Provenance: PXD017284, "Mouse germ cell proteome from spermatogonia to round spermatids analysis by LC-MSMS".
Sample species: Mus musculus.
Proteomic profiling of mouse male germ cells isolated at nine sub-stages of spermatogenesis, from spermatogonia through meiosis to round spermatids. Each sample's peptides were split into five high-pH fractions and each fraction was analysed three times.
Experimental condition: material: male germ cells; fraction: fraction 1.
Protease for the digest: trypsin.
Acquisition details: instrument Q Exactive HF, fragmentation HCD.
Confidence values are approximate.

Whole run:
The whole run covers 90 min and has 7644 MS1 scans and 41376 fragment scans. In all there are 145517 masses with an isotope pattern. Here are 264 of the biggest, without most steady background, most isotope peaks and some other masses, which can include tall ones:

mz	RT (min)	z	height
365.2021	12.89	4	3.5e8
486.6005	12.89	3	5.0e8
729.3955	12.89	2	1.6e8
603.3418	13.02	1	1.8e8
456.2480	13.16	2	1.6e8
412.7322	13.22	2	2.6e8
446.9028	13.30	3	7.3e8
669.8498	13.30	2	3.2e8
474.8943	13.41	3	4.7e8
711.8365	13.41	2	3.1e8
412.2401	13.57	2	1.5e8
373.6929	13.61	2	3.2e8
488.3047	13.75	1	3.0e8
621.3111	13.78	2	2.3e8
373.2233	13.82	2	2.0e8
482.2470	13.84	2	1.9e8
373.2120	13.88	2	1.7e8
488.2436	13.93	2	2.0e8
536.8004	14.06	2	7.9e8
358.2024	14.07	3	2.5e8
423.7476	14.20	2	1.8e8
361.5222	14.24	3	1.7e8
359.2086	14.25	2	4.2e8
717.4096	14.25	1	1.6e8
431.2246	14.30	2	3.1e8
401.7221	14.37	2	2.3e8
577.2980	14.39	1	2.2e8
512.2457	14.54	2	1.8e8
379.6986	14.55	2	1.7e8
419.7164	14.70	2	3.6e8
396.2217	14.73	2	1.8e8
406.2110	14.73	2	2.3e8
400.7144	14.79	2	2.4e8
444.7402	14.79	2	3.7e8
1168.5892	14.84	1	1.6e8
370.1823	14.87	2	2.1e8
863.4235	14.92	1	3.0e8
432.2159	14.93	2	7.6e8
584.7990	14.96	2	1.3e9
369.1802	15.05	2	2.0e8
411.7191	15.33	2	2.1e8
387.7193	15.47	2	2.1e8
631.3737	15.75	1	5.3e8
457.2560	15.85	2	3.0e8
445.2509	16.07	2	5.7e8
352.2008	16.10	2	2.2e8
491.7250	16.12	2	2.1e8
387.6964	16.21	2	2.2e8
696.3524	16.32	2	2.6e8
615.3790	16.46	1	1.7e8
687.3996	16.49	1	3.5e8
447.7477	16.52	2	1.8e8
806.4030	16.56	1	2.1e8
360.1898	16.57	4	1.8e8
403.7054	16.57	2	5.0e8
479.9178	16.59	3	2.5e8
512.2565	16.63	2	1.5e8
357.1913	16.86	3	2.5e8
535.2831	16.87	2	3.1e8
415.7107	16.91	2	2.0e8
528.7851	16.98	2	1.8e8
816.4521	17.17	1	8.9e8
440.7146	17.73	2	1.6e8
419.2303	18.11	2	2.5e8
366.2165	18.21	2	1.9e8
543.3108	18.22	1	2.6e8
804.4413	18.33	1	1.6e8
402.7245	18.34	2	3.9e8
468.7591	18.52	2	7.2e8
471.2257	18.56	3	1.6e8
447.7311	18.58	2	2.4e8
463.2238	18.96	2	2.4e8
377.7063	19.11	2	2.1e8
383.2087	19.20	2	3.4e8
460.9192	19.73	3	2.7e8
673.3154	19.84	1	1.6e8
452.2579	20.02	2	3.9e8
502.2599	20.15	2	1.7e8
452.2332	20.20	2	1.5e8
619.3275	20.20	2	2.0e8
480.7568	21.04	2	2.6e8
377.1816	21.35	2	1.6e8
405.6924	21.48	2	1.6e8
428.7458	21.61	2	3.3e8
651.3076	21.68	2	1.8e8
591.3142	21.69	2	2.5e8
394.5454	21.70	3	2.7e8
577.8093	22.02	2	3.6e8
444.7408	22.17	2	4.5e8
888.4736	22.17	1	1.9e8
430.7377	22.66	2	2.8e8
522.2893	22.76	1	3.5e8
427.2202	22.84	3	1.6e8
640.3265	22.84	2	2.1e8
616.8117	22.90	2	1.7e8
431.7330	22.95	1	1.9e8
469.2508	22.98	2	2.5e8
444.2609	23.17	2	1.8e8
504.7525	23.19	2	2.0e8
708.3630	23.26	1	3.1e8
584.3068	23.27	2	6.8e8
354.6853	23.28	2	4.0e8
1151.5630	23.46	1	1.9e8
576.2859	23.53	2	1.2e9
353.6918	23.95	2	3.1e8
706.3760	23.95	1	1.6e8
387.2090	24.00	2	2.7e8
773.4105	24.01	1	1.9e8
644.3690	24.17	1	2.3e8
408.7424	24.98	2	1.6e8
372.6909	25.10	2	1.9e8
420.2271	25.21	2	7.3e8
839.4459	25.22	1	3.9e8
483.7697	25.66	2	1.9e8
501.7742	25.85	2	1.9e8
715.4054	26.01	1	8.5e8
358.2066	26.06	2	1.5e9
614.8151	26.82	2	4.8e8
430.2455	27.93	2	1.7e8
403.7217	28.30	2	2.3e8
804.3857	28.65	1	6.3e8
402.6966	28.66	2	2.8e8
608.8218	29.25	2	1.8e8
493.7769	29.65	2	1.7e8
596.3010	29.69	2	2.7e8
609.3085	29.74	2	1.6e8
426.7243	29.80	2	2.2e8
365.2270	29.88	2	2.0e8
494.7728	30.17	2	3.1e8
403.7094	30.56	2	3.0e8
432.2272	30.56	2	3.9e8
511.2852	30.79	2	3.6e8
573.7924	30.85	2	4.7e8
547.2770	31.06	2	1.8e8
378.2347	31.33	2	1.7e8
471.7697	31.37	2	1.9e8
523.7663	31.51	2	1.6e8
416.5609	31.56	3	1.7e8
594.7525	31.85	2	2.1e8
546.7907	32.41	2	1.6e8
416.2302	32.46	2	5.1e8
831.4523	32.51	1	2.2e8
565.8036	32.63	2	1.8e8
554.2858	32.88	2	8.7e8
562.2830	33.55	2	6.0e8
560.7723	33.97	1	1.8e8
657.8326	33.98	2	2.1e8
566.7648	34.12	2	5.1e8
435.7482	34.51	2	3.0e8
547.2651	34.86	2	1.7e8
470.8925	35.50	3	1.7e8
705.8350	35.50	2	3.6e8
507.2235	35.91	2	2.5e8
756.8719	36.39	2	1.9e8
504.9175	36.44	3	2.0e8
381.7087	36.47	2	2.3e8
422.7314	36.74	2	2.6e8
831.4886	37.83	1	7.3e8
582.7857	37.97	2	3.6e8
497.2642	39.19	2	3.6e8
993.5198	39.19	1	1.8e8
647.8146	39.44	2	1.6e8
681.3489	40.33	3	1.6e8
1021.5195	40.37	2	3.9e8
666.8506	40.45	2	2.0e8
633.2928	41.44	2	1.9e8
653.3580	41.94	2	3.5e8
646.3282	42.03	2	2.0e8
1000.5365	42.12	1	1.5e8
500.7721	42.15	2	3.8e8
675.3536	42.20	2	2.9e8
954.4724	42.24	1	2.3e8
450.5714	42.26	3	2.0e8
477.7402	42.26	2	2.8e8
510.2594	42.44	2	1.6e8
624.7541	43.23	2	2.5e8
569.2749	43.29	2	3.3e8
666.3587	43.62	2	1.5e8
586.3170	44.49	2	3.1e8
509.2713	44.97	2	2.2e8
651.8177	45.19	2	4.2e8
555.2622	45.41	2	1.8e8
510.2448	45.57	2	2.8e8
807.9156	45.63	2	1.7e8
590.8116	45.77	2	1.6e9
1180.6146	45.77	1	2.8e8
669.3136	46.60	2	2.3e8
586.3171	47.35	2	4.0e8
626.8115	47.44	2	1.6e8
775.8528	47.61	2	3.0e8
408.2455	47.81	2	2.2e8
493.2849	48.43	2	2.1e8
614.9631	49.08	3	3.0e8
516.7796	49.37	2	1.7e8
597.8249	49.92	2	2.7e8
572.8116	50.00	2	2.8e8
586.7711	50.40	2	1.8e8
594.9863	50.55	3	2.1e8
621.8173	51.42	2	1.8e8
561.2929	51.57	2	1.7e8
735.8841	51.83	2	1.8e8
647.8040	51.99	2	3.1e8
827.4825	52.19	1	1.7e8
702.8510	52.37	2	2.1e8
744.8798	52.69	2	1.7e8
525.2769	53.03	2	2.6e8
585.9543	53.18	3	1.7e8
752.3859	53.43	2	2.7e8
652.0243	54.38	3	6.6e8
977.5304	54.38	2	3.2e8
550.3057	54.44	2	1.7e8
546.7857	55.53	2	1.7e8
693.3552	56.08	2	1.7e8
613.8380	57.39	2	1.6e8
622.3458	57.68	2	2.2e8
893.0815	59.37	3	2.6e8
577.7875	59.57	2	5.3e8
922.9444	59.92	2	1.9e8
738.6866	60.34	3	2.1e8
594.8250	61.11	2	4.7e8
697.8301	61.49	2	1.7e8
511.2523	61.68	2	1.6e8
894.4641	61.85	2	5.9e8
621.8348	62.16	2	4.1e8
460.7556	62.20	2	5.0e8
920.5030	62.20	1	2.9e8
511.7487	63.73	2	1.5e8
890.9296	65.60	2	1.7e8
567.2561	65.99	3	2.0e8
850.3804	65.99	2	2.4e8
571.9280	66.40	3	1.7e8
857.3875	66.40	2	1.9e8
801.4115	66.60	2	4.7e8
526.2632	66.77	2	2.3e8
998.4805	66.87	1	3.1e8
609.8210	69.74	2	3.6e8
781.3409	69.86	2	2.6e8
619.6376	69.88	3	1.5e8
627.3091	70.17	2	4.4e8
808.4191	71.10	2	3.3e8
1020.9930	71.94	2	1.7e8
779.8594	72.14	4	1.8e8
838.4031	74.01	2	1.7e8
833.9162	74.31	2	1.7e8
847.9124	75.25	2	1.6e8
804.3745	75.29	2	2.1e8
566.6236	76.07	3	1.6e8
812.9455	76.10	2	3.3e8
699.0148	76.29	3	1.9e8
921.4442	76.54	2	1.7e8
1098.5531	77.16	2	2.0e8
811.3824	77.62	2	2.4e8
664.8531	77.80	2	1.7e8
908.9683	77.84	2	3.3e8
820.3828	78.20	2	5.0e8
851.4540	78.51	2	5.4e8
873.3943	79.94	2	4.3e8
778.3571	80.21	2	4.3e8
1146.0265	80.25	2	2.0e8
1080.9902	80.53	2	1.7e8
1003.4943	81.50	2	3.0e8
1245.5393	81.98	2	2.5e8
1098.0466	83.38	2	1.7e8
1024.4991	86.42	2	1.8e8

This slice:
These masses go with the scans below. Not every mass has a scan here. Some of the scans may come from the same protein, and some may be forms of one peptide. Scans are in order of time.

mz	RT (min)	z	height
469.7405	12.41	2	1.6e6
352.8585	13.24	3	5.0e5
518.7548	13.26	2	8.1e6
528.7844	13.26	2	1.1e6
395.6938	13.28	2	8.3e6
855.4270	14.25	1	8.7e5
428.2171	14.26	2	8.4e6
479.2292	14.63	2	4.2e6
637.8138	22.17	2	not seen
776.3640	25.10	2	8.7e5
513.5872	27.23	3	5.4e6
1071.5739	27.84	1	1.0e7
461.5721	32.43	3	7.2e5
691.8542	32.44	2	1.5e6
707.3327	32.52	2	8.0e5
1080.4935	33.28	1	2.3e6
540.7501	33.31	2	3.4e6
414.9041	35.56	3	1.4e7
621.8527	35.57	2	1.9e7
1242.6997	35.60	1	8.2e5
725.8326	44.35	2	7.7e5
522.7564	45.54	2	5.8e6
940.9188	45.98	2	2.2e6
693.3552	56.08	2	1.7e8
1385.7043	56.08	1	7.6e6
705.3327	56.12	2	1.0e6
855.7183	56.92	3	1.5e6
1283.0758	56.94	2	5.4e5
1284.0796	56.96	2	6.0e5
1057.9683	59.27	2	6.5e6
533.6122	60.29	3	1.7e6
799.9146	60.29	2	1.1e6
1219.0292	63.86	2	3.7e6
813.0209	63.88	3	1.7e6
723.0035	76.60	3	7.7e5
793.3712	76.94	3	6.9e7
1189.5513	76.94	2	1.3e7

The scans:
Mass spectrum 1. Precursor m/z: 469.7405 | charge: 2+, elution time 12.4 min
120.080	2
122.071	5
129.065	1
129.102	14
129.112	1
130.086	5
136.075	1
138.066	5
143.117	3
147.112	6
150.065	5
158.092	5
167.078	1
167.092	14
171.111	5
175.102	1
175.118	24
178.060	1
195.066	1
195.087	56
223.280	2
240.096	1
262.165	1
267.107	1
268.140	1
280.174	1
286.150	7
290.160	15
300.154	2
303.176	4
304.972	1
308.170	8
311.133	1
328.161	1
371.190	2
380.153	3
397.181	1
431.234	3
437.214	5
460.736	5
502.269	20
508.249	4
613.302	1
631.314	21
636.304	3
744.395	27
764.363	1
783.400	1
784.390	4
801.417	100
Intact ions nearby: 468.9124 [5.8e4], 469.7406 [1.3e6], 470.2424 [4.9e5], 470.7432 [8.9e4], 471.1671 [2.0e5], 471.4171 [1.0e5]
Ranked matches:
- HGLEAQQR (99%)
From: Protein Hook homolog 2 (Hook2, Q7TMK6)
Assigned peaks:
imm R 129.112
internal GL-28 143.117
y1-17 158.092
a2 167.092
internal GL 171.111
y1 175.118
b2 195.087
a3 280.174
y2-17 286.150
b3-18 290.160
internal GLE 300.154
y2 303.176
b3 308.170
internal AQQ 328.161
internal GLEA 371.190
y3 431.234
b4 437.214
precursor-18^2 460.736
y4 502.269
b5 508.249
y5-18 613.302
y5 631.314
b6 636.304
y6 744.395
b7 764.363
y7-18 783.400
y7-17 784.390
y7 801.417

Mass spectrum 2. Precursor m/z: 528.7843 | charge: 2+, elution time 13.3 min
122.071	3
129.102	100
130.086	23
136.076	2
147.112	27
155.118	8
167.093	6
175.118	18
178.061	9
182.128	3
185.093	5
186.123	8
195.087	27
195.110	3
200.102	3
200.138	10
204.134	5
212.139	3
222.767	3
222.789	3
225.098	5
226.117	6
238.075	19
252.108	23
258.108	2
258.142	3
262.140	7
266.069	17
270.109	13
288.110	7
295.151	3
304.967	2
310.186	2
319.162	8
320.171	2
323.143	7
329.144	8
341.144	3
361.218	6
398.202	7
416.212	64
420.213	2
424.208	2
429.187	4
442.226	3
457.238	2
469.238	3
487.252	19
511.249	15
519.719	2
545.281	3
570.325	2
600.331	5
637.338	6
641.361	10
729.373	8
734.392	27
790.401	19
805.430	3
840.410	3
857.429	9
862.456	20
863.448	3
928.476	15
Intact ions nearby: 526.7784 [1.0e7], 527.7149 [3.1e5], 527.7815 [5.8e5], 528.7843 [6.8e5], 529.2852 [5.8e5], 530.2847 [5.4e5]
Ranked matches:
- KAQEIAPGDK (99%)
From: Peptidyl-prolyl cis-trans isomerase D (Ppid, Q9CR16)
Assigned peaks:
y1-18 129.102
y1-17 130.086
y1 147.112
b2-18 182.128
b2 200.138
internal APG 226.117
y2 262.140
internal PGD 270.109
b3-18 310.186
y3 319.162
internal AQE 329.144
internal APGD 341.144
y4-18 398.202
y4 416.212
y8-18^2 420.213
internal AQEI 442.226
b4 457.238
y5-18 469.238
y5 487.252
b5 570.325
y6 600.331
b6 641.361
y7 729.373
y8-17 840.410
y8 857.429
y9 928.476

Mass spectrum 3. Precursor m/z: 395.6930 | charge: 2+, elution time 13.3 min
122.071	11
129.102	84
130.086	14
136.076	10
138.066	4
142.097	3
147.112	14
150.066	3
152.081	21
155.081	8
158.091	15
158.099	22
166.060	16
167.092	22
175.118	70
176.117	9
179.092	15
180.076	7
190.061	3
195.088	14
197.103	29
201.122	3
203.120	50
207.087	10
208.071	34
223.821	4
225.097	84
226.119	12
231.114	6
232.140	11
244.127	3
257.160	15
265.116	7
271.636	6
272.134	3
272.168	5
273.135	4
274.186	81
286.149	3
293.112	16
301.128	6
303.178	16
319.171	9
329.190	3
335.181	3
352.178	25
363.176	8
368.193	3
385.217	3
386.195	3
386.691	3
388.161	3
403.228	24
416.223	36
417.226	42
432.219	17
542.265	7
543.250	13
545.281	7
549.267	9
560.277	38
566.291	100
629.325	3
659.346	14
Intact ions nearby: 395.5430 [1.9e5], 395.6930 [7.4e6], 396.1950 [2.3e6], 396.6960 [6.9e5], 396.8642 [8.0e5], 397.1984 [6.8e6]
Ranked matches:
- MVQEAGR (90%)
From: Aprataxin (Aptx, Q7TQC5)
Assigned peaks:
y1-17 158.091
y1 175.118
a2 203.120
b2 231.114
y2 232.140
y5-18^2 271.636
y3-17 286.149
y3 303.178
precursor-18^2 386.691
y4 432.219
y5-18 542.265
y5-17 543.250
y5 560.277
y6 659.346

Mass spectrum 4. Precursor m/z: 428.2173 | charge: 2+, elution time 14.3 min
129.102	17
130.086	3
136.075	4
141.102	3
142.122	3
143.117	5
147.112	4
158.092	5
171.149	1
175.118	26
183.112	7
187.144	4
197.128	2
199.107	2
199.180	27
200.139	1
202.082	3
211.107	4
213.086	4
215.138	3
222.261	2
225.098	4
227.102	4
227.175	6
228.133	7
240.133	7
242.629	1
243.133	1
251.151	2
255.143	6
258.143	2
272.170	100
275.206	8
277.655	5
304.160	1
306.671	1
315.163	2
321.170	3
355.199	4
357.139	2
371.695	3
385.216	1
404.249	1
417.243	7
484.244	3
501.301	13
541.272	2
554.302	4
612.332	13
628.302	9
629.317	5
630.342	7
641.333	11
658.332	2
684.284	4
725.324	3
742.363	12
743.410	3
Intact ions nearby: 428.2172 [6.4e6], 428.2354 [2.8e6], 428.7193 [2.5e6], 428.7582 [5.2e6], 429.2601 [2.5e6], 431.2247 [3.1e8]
Ranked matches:
- INSGPDPR (99%)
From: SR-related CTD-associated factor 11 (Scaf11, E9PZM7)
Assigned peaks:
y1-17 158.092
y1 175.118
a2 200.139
internal NS 202.082
b2-17 211.107
internal PD 213.086
b2 228.133
y4^2 242.629
y2-17 255.143
y2 272.170
b3 315.163
internal SGPD 357.139
y4 484.244
y5 541.272
y6 628.302
y7-17 725.324

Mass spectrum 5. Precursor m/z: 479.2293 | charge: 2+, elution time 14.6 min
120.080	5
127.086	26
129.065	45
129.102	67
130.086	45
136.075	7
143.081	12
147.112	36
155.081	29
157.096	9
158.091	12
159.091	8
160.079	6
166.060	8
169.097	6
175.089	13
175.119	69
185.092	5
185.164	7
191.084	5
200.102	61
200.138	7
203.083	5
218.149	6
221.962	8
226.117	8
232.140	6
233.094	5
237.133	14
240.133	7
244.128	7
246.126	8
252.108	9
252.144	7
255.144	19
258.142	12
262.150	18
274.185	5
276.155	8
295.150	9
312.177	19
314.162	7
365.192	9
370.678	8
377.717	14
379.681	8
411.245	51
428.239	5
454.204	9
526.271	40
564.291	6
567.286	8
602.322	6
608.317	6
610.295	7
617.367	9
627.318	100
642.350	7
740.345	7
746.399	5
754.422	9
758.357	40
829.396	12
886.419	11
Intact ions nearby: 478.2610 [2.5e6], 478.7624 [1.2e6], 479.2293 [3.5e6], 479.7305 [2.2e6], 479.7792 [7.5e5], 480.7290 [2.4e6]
Ranked matches:
- AGAMTDVHR (99%)
From: Non-structural maintenance of chromosomes element 1 homolog (Nsmce1, Q9D720)
Assigned peaks:
b2 129.065
y1-17 158.091
internal AM-28 175.089
y1 175.119
b3 200.102
internal AM 203.083
internal MT 233.094
internal VH 237.133
y2-17 295.150
y2 312.177
y5^2 314.162
y6-18^2 370.678
y6^2 379.681
y3 411.245
y4 526.271
y5-17 610.295
y5 627.318
y6-18 740.345
y6 758.357
y7 829.396
y8 886.419

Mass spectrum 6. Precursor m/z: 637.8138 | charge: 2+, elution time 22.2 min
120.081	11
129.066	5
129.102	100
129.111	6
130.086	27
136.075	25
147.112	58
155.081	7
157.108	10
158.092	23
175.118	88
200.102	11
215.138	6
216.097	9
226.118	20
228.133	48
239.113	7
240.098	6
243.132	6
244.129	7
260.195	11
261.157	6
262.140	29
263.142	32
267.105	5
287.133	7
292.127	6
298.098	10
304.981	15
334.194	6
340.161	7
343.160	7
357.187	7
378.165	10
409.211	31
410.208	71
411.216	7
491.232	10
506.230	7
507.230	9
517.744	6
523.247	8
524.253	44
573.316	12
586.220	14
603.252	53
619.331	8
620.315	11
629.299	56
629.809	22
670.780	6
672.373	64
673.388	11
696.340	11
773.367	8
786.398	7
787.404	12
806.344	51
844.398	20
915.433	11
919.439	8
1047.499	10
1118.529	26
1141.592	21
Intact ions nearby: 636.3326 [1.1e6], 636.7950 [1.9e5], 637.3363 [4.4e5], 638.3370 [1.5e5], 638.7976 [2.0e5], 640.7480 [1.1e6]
Ranked matches:
- RAEMN[Deamidated]GLAAQGR (99%)
From: Fructose-bisphosphate aldolase C (Aldoc, P05063)
Assigned peaks:
a1 129.111
y1-18 157.108
y1-17 158.092
y1 175.118
b3-17 340.161
b3 357.187
y10^2 524.253
b5-17 586.220
b5 603.252
precursor-17^2 629.299
y7 672.373
b7 773.367
y8 787.404
b8 844.398
b9 915.433
y10 1047.499
y11 1118.529

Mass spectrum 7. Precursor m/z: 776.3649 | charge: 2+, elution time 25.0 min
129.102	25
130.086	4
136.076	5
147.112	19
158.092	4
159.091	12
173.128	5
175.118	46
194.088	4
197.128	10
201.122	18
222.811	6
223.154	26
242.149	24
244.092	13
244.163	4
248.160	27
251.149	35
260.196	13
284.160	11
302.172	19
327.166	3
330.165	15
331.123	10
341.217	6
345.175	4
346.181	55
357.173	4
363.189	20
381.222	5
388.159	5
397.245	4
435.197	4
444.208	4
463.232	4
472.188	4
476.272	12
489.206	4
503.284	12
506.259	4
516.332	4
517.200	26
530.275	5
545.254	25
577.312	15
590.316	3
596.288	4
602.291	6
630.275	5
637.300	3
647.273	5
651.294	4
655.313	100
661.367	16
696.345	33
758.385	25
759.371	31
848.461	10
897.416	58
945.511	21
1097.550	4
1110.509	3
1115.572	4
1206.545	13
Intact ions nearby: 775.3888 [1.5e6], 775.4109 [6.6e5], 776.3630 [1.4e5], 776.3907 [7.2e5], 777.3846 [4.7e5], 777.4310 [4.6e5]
Ranked matches:
- HLPDYRDPPDGGGR (90%)
From: CDKN2AIP N-terminal-like protein (Cdkn2aipnl, Q9D211)
Assigned peaks:
imm Y 136.076
y1-17 158.092
y1 175.118
a2 223.154
b2 251.149
y4 346.181
internal DYR 435.197
b4 463.232
y10^2 545.254
y7-18 637.300
internal PDYRD 647.273
y12^2 651.294
y7 655.313
b7 897.416
b10 1206.545

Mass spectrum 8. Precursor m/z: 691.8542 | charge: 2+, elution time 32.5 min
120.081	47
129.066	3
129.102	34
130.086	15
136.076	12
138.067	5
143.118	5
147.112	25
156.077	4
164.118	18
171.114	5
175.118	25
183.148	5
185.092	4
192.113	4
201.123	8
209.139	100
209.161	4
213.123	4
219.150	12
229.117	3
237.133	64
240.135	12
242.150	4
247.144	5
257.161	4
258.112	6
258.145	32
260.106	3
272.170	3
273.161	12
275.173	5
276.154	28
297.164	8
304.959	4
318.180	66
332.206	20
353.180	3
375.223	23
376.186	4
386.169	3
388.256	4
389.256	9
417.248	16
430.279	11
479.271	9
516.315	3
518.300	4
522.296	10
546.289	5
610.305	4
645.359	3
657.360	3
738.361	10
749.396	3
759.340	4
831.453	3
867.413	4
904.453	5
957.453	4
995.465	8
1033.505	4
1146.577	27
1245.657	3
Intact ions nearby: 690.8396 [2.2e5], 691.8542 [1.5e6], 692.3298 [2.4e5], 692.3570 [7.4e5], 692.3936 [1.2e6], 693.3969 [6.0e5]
Ranked matches:
- HVLEMQEQLQK (99%)
From: V-type proton ATPase 116 kDa subunit a 2 (Atp6v0a2, P15920)
Assigned peaks:
y1-18 129.102
y1-17 130.086
y1 147.112
a2 209.139
b2 237.133
internal QL 242.150
y2-18 257.161
y2-17 258.145
internal MQ 260.106
y2 275.173
b3-18 332.206
internal QEQ 386.169
y3 388.256
y4 516.315
b5 610.305
y5 645.359
b6 738.361
b7 867.413
y7 904.453
b8 995.465
y8 1033.505
y9 1146.577
y10 1245.657

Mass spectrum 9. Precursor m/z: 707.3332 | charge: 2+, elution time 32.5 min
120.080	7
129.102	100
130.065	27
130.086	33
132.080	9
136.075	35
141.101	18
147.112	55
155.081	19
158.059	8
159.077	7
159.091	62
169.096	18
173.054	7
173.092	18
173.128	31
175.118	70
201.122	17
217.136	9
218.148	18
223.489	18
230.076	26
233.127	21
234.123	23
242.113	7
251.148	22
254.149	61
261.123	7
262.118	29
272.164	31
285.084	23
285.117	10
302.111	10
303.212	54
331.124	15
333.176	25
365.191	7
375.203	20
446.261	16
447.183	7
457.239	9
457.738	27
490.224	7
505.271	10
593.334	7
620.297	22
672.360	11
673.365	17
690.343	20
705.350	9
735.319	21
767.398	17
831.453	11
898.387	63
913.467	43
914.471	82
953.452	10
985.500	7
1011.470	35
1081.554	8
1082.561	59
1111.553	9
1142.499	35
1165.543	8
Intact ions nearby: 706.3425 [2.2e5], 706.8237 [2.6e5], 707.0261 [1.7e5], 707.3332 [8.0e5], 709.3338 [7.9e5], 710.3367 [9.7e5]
Ranked matches:
- ATVMLYDDSN[Deamidated]KR (98%)
From: Vasodilator-stimulated phosphoprotein (Vasp, P70460)
Assigned peaks:
imm Y 136.075
b2-18 155.081
b2 173.092
y1 175.118
b3-18 254.149
y2 303.212
y4 505.271
y5 620.297
y6 735.319
y7 898.387
y8 1011.470

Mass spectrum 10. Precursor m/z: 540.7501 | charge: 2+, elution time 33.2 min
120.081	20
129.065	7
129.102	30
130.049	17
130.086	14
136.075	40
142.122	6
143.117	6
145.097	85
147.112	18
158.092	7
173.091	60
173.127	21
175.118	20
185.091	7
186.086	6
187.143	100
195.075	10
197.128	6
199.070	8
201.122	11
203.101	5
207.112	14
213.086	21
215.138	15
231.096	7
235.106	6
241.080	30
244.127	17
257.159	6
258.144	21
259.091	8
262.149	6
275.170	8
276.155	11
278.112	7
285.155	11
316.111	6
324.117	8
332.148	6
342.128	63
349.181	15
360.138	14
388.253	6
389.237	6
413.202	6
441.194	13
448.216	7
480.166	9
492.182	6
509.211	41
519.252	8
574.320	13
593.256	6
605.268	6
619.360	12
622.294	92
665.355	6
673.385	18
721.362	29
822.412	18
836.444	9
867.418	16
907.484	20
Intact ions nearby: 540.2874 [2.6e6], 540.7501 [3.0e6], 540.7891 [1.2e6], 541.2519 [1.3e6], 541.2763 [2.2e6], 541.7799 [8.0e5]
Ranked matches:
- [Acetyl]-SETVIC[Carbamidomethyl]SSR (99%)
From: Vasodilator-stimulated phosphoprotein (Vasp, P70460)
Assigned peaks:
b1 130.049
y1-17 158.092
y1 175.118
a2 231.096
b2-18 241.080
b2 259.091
y2 262.149
b3-18 342.128
y3 349.181
b3 360.138
b4-18 441.194
y4-17 492.182
y4 509.211
y5-17 605.268
y5 622.294
y6 721.362
y7 822.412
Looks chimeric with: TAAYVNAIEK/2 at m/z 540.29, with y1 147.112, b2 173.091, b3 244.127, y2 276.155, y3 389.237, y5 574.320, y6 673.385, y7 836.444, y8 907.484

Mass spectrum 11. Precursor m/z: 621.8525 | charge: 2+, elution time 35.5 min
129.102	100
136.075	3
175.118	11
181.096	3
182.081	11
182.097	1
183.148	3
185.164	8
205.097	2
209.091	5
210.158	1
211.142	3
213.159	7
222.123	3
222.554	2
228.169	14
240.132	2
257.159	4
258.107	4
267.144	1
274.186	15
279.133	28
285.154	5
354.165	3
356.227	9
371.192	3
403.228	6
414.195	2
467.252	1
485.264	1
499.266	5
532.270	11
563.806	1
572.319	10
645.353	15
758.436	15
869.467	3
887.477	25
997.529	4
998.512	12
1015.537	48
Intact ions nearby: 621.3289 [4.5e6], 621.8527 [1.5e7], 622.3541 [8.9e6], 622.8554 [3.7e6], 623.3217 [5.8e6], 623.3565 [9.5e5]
Ranked matches:
- VKQELLEEVR (99%)
From: Vasodilator-stimulated phosphoprotein (Vasp, P70460)
Assigned peaks:
y1 175.118
b2-18 210.158
b2-17 211.142
b2 228.169
y2-17 257.159
internal QE 258.107
y2 274.186
b3 356.227
internal QEL 371.192
y3 403.228
b4 485.264
y8-18^2 499.266
y4 532.270
y9-17^2 563.806
y9^2 572.319
y5 645.353
y6 758.436
y7-18 869.467
y7 887.477
y8-18 997.529
y8-17 998.512
y8 1015.537

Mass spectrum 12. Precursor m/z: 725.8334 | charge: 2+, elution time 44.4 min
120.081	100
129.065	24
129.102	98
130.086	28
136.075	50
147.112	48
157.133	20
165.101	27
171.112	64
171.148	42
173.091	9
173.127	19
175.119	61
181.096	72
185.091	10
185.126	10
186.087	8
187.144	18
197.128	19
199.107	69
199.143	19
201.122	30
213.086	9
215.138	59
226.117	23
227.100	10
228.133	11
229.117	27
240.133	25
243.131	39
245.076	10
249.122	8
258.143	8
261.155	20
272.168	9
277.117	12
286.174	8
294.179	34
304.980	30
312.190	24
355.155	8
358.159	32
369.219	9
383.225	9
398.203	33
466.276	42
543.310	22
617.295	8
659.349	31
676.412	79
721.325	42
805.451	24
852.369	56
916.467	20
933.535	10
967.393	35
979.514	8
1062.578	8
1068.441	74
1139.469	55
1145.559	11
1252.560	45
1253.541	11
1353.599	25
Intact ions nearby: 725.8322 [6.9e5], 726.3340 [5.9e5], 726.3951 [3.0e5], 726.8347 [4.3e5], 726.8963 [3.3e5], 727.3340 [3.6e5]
Ranked matches:
- PTLATDMGTMQER (99%)
From: ATP synthase F(1) complex catalytic subunit beta, mitochondrial (Atp5f1b, P56480)
Assigned peaks:
a2 171.112
y1 175.119
b2-18 181.096
b2 199.107
internal TLA 286.174
b3-18 294.179
b3 312.190
b4 383.225
y6 721.325
y7 852.369
y8 967.393
y9 1068.441
y10 1139.469
y11 1252.560
y12 1353.599

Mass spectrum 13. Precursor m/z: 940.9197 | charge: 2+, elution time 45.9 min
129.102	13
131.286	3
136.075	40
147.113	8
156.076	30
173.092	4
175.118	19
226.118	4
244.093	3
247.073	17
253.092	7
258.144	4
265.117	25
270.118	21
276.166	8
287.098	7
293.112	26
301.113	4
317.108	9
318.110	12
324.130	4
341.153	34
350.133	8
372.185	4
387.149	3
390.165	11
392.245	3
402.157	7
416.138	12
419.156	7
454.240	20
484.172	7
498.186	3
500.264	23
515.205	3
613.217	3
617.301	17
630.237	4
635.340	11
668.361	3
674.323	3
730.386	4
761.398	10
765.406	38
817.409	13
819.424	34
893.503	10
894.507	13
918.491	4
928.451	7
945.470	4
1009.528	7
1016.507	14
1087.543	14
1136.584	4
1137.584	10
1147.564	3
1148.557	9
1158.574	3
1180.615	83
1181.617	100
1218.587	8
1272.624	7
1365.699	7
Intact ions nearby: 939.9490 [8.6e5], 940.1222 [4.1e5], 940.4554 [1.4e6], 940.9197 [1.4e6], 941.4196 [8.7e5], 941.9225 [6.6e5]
Ranked matches:
- YEGSGDGGAAAQSLYIANH (99%)
From: Fructose-bisphosphate aldolase C (Aldoc, P05063)
Assigned peaks:
imm Y 136.075
y1 156.076
y2-17 253.092
a2 265.117
y2 270.118
internal GDGG 287.098
b2 293.112
internal DGGA 301.113
internal GSGD 317.108
y3-17 324.130
y3 341.153
b3 350.133
b4-18 419.156
y4 454.240
y5 617.301
y6 730.386
y7 817.409
y8-17 928.451
y8 945.470
y9 1016.507
y10 1087.543
y11 1158.574
y13 1272.624

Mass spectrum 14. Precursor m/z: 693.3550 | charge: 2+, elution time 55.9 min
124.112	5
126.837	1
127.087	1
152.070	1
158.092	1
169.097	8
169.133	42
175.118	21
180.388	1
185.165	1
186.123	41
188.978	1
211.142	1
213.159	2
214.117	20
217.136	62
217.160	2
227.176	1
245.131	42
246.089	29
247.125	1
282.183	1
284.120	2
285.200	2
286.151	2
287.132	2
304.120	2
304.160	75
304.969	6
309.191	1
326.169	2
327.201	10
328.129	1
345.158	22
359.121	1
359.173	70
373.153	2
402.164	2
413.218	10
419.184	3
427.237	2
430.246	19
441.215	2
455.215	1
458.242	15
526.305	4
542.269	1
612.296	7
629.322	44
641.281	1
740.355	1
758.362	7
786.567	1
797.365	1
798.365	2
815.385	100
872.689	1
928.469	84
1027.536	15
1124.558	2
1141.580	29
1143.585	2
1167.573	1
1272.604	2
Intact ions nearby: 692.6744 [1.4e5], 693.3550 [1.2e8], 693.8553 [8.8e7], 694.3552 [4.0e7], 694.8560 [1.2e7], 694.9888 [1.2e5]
Ranked matches:
- IMNVIGEPIDER (99%)
From: ATP synthase F(1) complex catalytic subunit beta, mitochondrial (Atp5f1b, P56480)
Assigned peaks:
y1-17 158.092
y1 175.118
internal VI-28 185.165
internal NV-28 186.123
internal PI 211.142
internal VI 213.159
internal NV 214.117
a2 217.136
b2 245.131
internal MN 246.089
internal GEP 284.120
y2-18 286.151
y2-17 287.132
y2 304.160
internal PID 326.169
internal NVI 327.201
internal MNV 345.158
b3 359.173
y3-17 402.164
y3 419.184
a4 430.246
b4-17 441.215
internal EPID 455.215
b4 458.242
y5-17 612.296
y5 629.322
b7-17 740.355
y6 758.362
y7-17 798.365
y7 815.385
y8 928.469
y9 1027.536
y10-17 1124.558
y10 1141.580

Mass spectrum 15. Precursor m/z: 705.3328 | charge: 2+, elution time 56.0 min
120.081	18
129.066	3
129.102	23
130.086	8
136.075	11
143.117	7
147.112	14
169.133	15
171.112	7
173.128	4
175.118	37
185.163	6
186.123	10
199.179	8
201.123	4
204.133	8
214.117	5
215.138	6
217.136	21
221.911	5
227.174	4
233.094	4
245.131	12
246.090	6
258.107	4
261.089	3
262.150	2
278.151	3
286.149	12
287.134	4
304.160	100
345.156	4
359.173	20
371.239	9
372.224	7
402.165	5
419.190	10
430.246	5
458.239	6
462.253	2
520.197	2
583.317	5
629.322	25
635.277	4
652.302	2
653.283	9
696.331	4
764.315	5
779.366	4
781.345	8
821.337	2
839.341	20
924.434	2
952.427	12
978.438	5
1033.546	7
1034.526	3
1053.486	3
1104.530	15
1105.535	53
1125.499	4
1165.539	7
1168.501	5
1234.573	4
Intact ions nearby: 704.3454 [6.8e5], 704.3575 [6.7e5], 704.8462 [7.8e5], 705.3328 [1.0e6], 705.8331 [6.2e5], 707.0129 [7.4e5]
Ranked matches: no reliable match

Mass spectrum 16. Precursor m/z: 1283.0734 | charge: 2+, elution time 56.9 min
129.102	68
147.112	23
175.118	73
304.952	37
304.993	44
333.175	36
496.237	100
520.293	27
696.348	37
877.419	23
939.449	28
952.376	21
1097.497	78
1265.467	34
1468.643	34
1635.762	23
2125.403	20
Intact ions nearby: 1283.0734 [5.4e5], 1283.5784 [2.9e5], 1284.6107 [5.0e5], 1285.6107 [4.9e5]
Ranked matches:
- KFMIQGGDFSNQN[Deamidated]GTGGESIYGEK (90%)
From: Peptidyl-prolyl cis-trans isomerase D (Ppid, Q9CR16)
Assigned peaks:
y1-18 129.102
y1 147.112
y3 333.175
y4 496.237
b4 520.293
y6 696.348
b8 877.419
y11 1097.497
b13 1468.643

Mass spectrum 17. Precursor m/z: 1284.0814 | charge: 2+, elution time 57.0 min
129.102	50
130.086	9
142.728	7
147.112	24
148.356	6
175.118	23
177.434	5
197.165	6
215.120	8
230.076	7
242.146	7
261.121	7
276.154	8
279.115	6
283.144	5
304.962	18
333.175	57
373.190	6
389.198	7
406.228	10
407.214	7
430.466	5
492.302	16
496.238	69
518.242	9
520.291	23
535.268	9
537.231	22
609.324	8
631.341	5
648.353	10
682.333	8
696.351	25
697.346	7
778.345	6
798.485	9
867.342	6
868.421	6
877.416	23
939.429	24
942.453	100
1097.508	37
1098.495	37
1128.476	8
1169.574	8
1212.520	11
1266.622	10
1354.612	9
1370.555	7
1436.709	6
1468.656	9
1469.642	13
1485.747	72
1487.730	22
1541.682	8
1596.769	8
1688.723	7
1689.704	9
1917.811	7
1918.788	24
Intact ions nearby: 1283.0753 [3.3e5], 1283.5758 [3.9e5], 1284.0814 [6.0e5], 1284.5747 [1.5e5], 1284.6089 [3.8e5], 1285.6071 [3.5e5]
Ranked matches:
- KFMIQGGDFSNQN[Deamidated]GTGGESIYGEK isolated at M+2 (85%)
From: Peptidyl-prolyl cis-trans isomerase D (Ppid, Q9CR16)
Assigned peaks:
y1-18 129.102
y1-17 130.086
y1 147.112
internal GGD 230.076
y2 276.154
y3 333.175
internal MIQ 373.190
b3-18 389.198
b3 407.214
a4 492.302
y4 496.238
b4 520.291
y5 609.324
b5 648.353
y6 696.351
b8 877.416
y9 939.429
y11 1097.508
y12 1212.520
b13 1468.656
y15 1541.682
y16 1688.723
y19 1917.811

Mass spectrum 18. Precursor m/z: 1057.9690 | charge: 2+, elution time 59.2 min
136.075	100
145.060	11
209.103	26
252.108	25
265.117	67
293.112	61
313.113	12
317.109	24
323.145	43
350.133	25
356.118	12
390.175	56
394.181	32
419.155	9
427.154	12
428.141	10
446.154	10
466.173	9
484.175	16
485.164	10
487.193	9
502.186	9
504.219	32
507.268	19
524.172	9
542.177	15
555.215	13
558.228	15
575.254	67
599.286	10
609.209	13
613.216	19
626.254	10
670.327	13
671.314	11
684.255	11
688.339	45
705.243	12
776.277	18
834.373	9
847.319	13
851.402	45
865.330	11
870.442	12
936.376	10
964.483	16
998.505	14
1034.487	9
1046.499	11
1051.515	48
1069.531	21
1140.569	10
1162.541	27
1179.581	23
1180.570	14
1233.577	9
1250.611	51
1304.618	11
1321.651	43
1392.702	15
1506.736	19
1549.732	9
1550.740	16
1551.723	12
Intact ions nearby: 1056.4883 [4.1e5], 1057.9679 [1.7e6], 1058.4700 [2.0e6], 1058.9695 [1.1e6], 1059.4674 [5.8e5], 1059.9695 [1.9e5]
Relative to scan 13, this peptide measures about 234.10 Da heavier. Recurring here: that scan's b2 and b3. Moved by the same mass: scan 13's y1 to 390.175 (y3 here), y2 to 504.219 (y4 here), y3 to 575.254 (y5 here), y4 to 688.339 (y6 here), y5 to 851.402 (y7 here).
Ranked matches:
- YEGSGDGGAAAQSLYIANHAY (99%)
From: Fructose-bisphosphate aldolase C (Aldoc, P05063)
Assigned peaks:
imm Y 136.075
internal GS 145.060
internal HA 209.103
internal NH 252.108
a2 265.117
b2 293.112
internal GSGD 317.109
internal ANH 323.145
b3 350.133
y3 390.175
internal ANHA 394.181
b4-18 419.155
y4-17 487.193
y4 504.219
y5-17 558.228
y5 575.254
b6 609.209
y6-17 671.314
y6 688.339
b8-18 705.243
b9-18 776.277
y7-17 834.373
b10-18 847.319
y7 851.402
b10 865.330
b11 936.376
y8 964.483
y9-17 1034.487
y9 1051.515
y10-17 1162.541
y10 1179.581
y11-17 1233.577
y11 1250.611
y12-17 1304.618
y12 1321.651
y13 1392.702
y15 1506.736

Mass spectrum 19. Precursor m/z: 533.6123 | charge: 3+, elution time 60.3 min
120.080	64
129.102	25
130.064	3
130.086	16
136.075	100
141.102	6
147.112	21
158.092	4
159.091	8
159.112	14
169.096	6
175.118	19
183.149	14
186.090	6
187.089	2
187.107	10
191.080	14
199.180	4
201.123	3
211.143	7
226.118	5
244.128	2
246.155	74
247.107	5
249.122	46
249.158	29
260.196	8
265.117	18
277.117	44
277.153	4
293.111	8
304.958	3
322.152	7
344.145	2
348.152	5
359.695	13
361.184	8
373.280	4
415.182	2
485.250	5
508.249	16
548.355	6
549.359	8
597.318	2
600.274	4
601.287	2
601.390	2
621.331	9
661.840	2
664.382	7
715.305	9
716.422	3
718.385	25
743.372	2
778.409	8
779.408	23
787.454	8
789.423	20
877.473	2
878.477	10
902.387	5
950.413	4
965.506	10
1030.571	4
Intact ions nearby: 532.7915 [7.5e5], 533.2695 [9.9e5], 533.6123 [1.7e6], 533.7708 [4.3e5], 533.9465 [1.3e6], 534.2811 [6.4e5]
Ranked matches:
- LYEYDKADLDLIK (99%)
From: Testis-expressed protein 11 (Tex11, Q14AT2)
Assigned peaks:
y1-18 129.102
y1-17 130.086
imm Y 136.075
y1 147.112
a2 249.158
y2 260.196
b2 277.153
internal DLD 344.145
y3 373.280
internal ADLD 415.182
y10^2 597.318
y5 601.390
y11^2 661.840
y6 716.422
y12^2 743.372
y7 787.454
y9 1030.571

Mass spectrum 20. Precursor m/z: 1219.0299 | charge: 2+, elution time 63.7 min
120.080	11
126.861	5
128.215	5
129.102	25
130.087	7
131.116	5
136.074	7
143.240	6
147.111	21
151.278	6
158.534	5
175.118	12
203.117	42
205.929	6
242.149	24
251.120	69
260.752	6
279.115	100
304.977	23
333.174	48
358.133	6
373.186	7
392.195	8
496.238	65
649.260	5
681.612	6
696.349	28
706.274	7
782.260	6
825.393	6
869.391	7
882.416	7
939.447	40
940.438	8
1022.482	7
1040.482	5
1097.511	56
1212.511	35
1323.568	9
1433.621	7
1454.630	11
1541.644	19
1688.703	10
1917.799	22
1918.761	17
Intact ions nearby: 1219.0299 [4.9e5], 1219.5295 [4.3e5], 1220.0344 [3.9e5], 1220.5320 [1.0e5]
Compared with scan 16, this peptide measures about 128.09 Da lighter. The peaks in common include scan 16's y1, y3, y4, y6 and y11. Moved by the same mass: that scan's b4 to 392.195 (b3 here).
Ranked matches:
- FMIQGGDFSNQN[Deamidated]GTGGESIYGEK (99%)
From: Peptidyl-prolyl cis-trans isomerase D (Ppid, Q9CR16)
Assigned peaks:
imm F 120.080
y1-18 129.102
y1-17 130.087
imm Y 136.074
y1 147.111
internal IQ 242.149
a2 251.120
b2 279.115
y3 333.174
internal NQN[Deamidated] 358.133
internal MIQ 373.186
b3 392.195
y4 496.238
y6 696.349
y7 825.393
y8 882.416
y9 939.447
y10-18 1022.482
y10 1040.482
y11 1097.511
y13-17 1323.568
y14 1454.630
y15 1541.644
y19 1917.799

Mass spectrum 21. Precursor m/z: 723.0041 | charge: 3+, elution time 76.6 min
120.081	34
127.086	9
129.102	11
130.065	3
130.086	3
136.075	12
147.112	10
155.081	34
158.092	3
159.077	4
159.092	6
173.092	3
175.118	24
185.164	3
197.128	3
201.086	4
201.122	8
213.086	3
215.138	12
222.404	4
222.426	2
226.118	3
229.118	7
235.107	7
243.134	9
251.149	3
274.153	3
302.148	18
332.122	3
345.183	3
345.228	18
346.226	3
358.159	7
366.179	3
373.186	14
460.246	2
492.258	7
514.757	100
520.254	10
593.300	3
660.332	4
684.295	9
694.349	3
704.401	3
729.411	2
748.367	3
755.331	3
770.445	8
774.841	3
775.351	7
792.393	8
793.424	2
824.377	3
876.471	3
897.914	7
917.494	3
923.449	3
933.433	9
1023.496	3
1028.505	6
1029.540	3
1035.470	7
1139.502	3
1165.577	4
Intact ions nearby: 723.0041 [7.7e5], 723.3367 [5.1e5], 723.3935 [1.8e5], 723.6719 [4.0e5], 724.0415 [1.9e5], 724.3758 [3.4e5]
Ranked matches:
- PGFAFVEFEDPRDAEDAVR (99%)
From: Serine/arginine-rich splicing factor 7 (Srsf7, Q8BL97)
Assigned peaks:
imm F 120.081
a2 127.086
b2 155.081
y1-17 158.092
internal AE-28 173.092
y1 175.118
internal AE 201.086
internal VE-28 201.122
internal DP 213.086
internal VE 229.118
a3 274.153
b3 302.148
y3 345.228
internal FAF 366.179
b4 373.186
y4 460.246
a5 492.258
y9^2 514.757
b5 520.254
y6 660.332
internal PRDAED 684.295
b7 748.367
y13^2 774.841
y7 775.351
y14^2 824.377
y15^2 897.914
y16^2 933.433
y9 1028.505
y18^2 1035.470
b10 1139.502

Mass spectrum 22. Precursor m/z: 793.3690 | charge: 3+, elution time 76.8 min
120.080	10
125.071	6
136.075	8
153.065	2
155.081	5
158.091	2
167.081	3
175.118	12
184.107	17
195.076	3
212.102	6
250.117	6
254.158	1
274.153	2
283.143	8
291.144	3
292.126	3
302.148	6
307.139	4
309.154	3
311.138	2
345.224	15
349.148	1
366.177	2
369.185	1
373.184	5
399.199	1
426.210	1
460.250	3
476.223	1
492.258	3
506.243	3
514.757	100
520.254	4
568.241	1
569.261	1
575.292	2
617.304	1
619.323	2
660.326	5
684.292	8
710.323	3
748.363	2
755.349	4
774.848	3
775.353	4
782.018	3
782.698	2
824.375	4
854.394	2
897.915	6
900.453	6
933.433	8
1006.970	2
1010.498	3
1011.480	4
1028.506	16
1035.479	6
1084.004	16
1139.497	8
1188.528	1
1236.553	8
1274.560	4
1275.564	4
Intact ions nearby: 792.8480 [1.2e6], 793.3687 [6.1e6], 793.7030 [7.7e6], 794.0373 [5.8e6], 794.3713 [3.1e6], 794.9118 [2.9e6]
Relative to scan 21, this peptide measures about 211.09 Da heavier. Recurring here: scan 21's y7, y9, y9^2, y13^2, y14^2, y15^2, y16^2 and y18^2. Moved by the same mass: that scan's b2 to 366.177 (b4 here).
Ranked matches:
- NPPGFAFVEFEDPRDAEDAVR (99%)
From: Serine/arginine-rich splicing factor 7 (Srsf7, Q8BL97)
Assigned peaks:
imm F 120.080
internal PG 155.081
y1-17 158.091
y1 175.118
a2 184.107
b2-17 195.076
b2 212.102
internal PR 254.158
b3-18 291.144
b3-17 292.126
internal PGF 302.148
b3 309.154
y3 345.224
b4-17 349.148
b4 366.177
internal DPR 369.185
internal PGFA 373.184
internal PPGF 399.199
y4 460.250
y9-17^2 506.243
y9^2 514.757
internal PGFAF 520.254
internal PPGFAF 617.304
internal PGFAFV 619.323
y6 660.326
internal PRDAED 684.292
y12^2 710.323
y13^2 774.848
y7 775.353
y14^2 824.375
y15^2 897.915
y16^2 933.433
y17^2 1006.970
y9-18 1010.498
y9-17 1011.480
y9 1028.506
y18^2 1035.479
y19^2 1084.004
Looks chimeric with: FYSGDDPLDVWDR/2 at m/z 792.85, with b2 311.138, y3 476.223, y4 575.292, y7 900.453, y11 1274.560

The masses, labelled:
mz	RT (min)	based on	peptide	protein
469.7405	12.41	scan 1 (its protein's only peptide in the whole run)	HGLEAQQR	Hook2 (rests on one peptide)
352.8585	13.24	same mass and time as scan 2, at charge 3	KAQEIAPGDK	Ppid
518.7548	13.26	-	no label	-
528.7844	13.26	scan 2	KAQEIAPGDK	Ppid
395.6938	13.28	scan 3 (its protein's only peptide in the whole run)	MVQEAGR	Aptx (rests on one peptide)
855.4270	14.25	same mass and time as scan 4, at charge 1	INSGPDPR	Scaf11
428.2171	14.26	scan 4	INSGPDPR	Scaf11
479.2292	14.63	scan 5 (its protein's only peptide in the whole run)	AGAMTDVHR	Nsmce1 (rests on one peptide)
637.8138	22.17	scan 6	RAEMN[Deamidated]GLAAQGR	Aldoc
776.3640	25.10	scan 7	HLPDYRDPPDGGGR	Cdkn2aipnl
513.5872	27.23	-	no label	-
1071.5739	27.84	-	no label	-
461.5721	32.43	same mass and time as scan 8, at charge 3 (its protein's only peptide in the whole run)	HVLEMQEQLQK	Atp6v0a2 (rests on one peptide)
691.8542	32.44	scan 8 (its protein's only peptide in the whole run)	HVLEMQEQLQK	Atp6v0a2 (rests on one peptide)
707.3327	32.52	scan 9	ATVMLYDDSN[Deamidated]KR	Vasp
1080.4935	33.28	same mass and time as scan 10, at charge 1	[Acetyl]-SETVIC[Carbamidomethyl]SSR	Vasp
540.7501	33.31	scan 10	[Acetyl]-SETVIC[Carbamidomethyl]SSR	Vasp
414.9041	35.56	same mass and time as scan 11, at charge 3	VKQELLEEVR	Vasp
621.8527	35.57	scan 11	VKQELLEEVR	Vasp
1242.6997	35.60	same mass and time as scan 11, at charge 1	VKQELLEEVR	Vasp
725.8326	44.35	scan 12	PTLATDMGTMQER	Atp5f1b
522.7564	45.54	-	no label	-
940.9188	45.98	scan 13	YEGSGDGGAAAQSLYIANH	Aldoc
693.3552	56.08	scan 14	IMNVIGEPIDER	Atp5f1b
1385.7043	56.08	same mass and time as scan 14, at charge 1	IMNVIGEPIDER	Atp5f1b
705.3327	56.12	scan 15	no label	-
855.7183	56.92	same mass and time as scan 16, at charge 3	KFMIQGGDFSNQN[Deamidated]GTGGESIYGEK	Ppid
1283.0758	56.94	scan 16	KFMIQGGDFSNQN[Deamidated]GTGGESIYGEK	Ppid
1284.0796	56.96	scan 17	KFMIQGGDFSNQN[Deamidated]GTGGESIYGEK isolated at M+2	Ppid
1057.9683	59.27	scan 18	YEGSGDGGAAAQSLYIANHAY	Aldoc
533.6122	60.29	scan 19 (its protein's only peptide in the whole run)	LYEYDKADLDLIK	Tex11 (rests on one peptide)
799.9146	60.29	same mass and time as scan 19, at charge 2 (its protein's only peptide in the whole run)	LYEYDKADLDLIK	Tex11 (rests on one peptide)
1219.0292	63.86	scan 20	FMIQGGDFSNQN[Deamidated]GTGGESIYGEK	Ppid
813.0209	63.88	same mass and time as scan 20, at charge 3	FMIQGGDFSNQN[Deamidated]GTGGESIYGEK	Ppid
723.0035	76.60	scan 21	PGFAFVEFEDPRDAEDAVR	Srsf7
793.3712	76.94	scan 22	NPPGFAFVEFEDPRDAEDAVR	Srsf7
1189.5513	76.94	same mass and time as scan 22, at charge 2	NPPGFAFVEFEDPRDAEDAVR	Srsf7

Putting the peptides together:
- Scans 2, 16, 17 and 20: 3 peptides of Peptidyl-prolyl cis-trans isomerase D (Ppid, Q9CR16). These scans cover residues 79-102 and 332-341 of its 370 residues.
- Scans 6, 13 and 18: 3 peptides of Fructose-bisphosphate aldolase C (Aldoc, P05063). These scans cover residues 331-363 of its 363 residues.
- Scans 9, 10 and 11: 3 peptides of Vasodilator-stimulated phosphoprotein (Vasp, P70460). These scans cover residues 2-22 and 342-351 of its 375 residues.
- Scans 12 and 14: 2 peptides of ATP synthase F(1) complex catalytic subunit beta, mitochondrial (Atp5f1b, P56480). These scans cover residues 144-155 and 333-345 of its 529 residues.
- Scans 21 and 22: 2 peptides of Serine/arginine-rich splicing factor 7 (Srsf7, Q8BL97). These scans cover residues 74-94 of its 267 residues.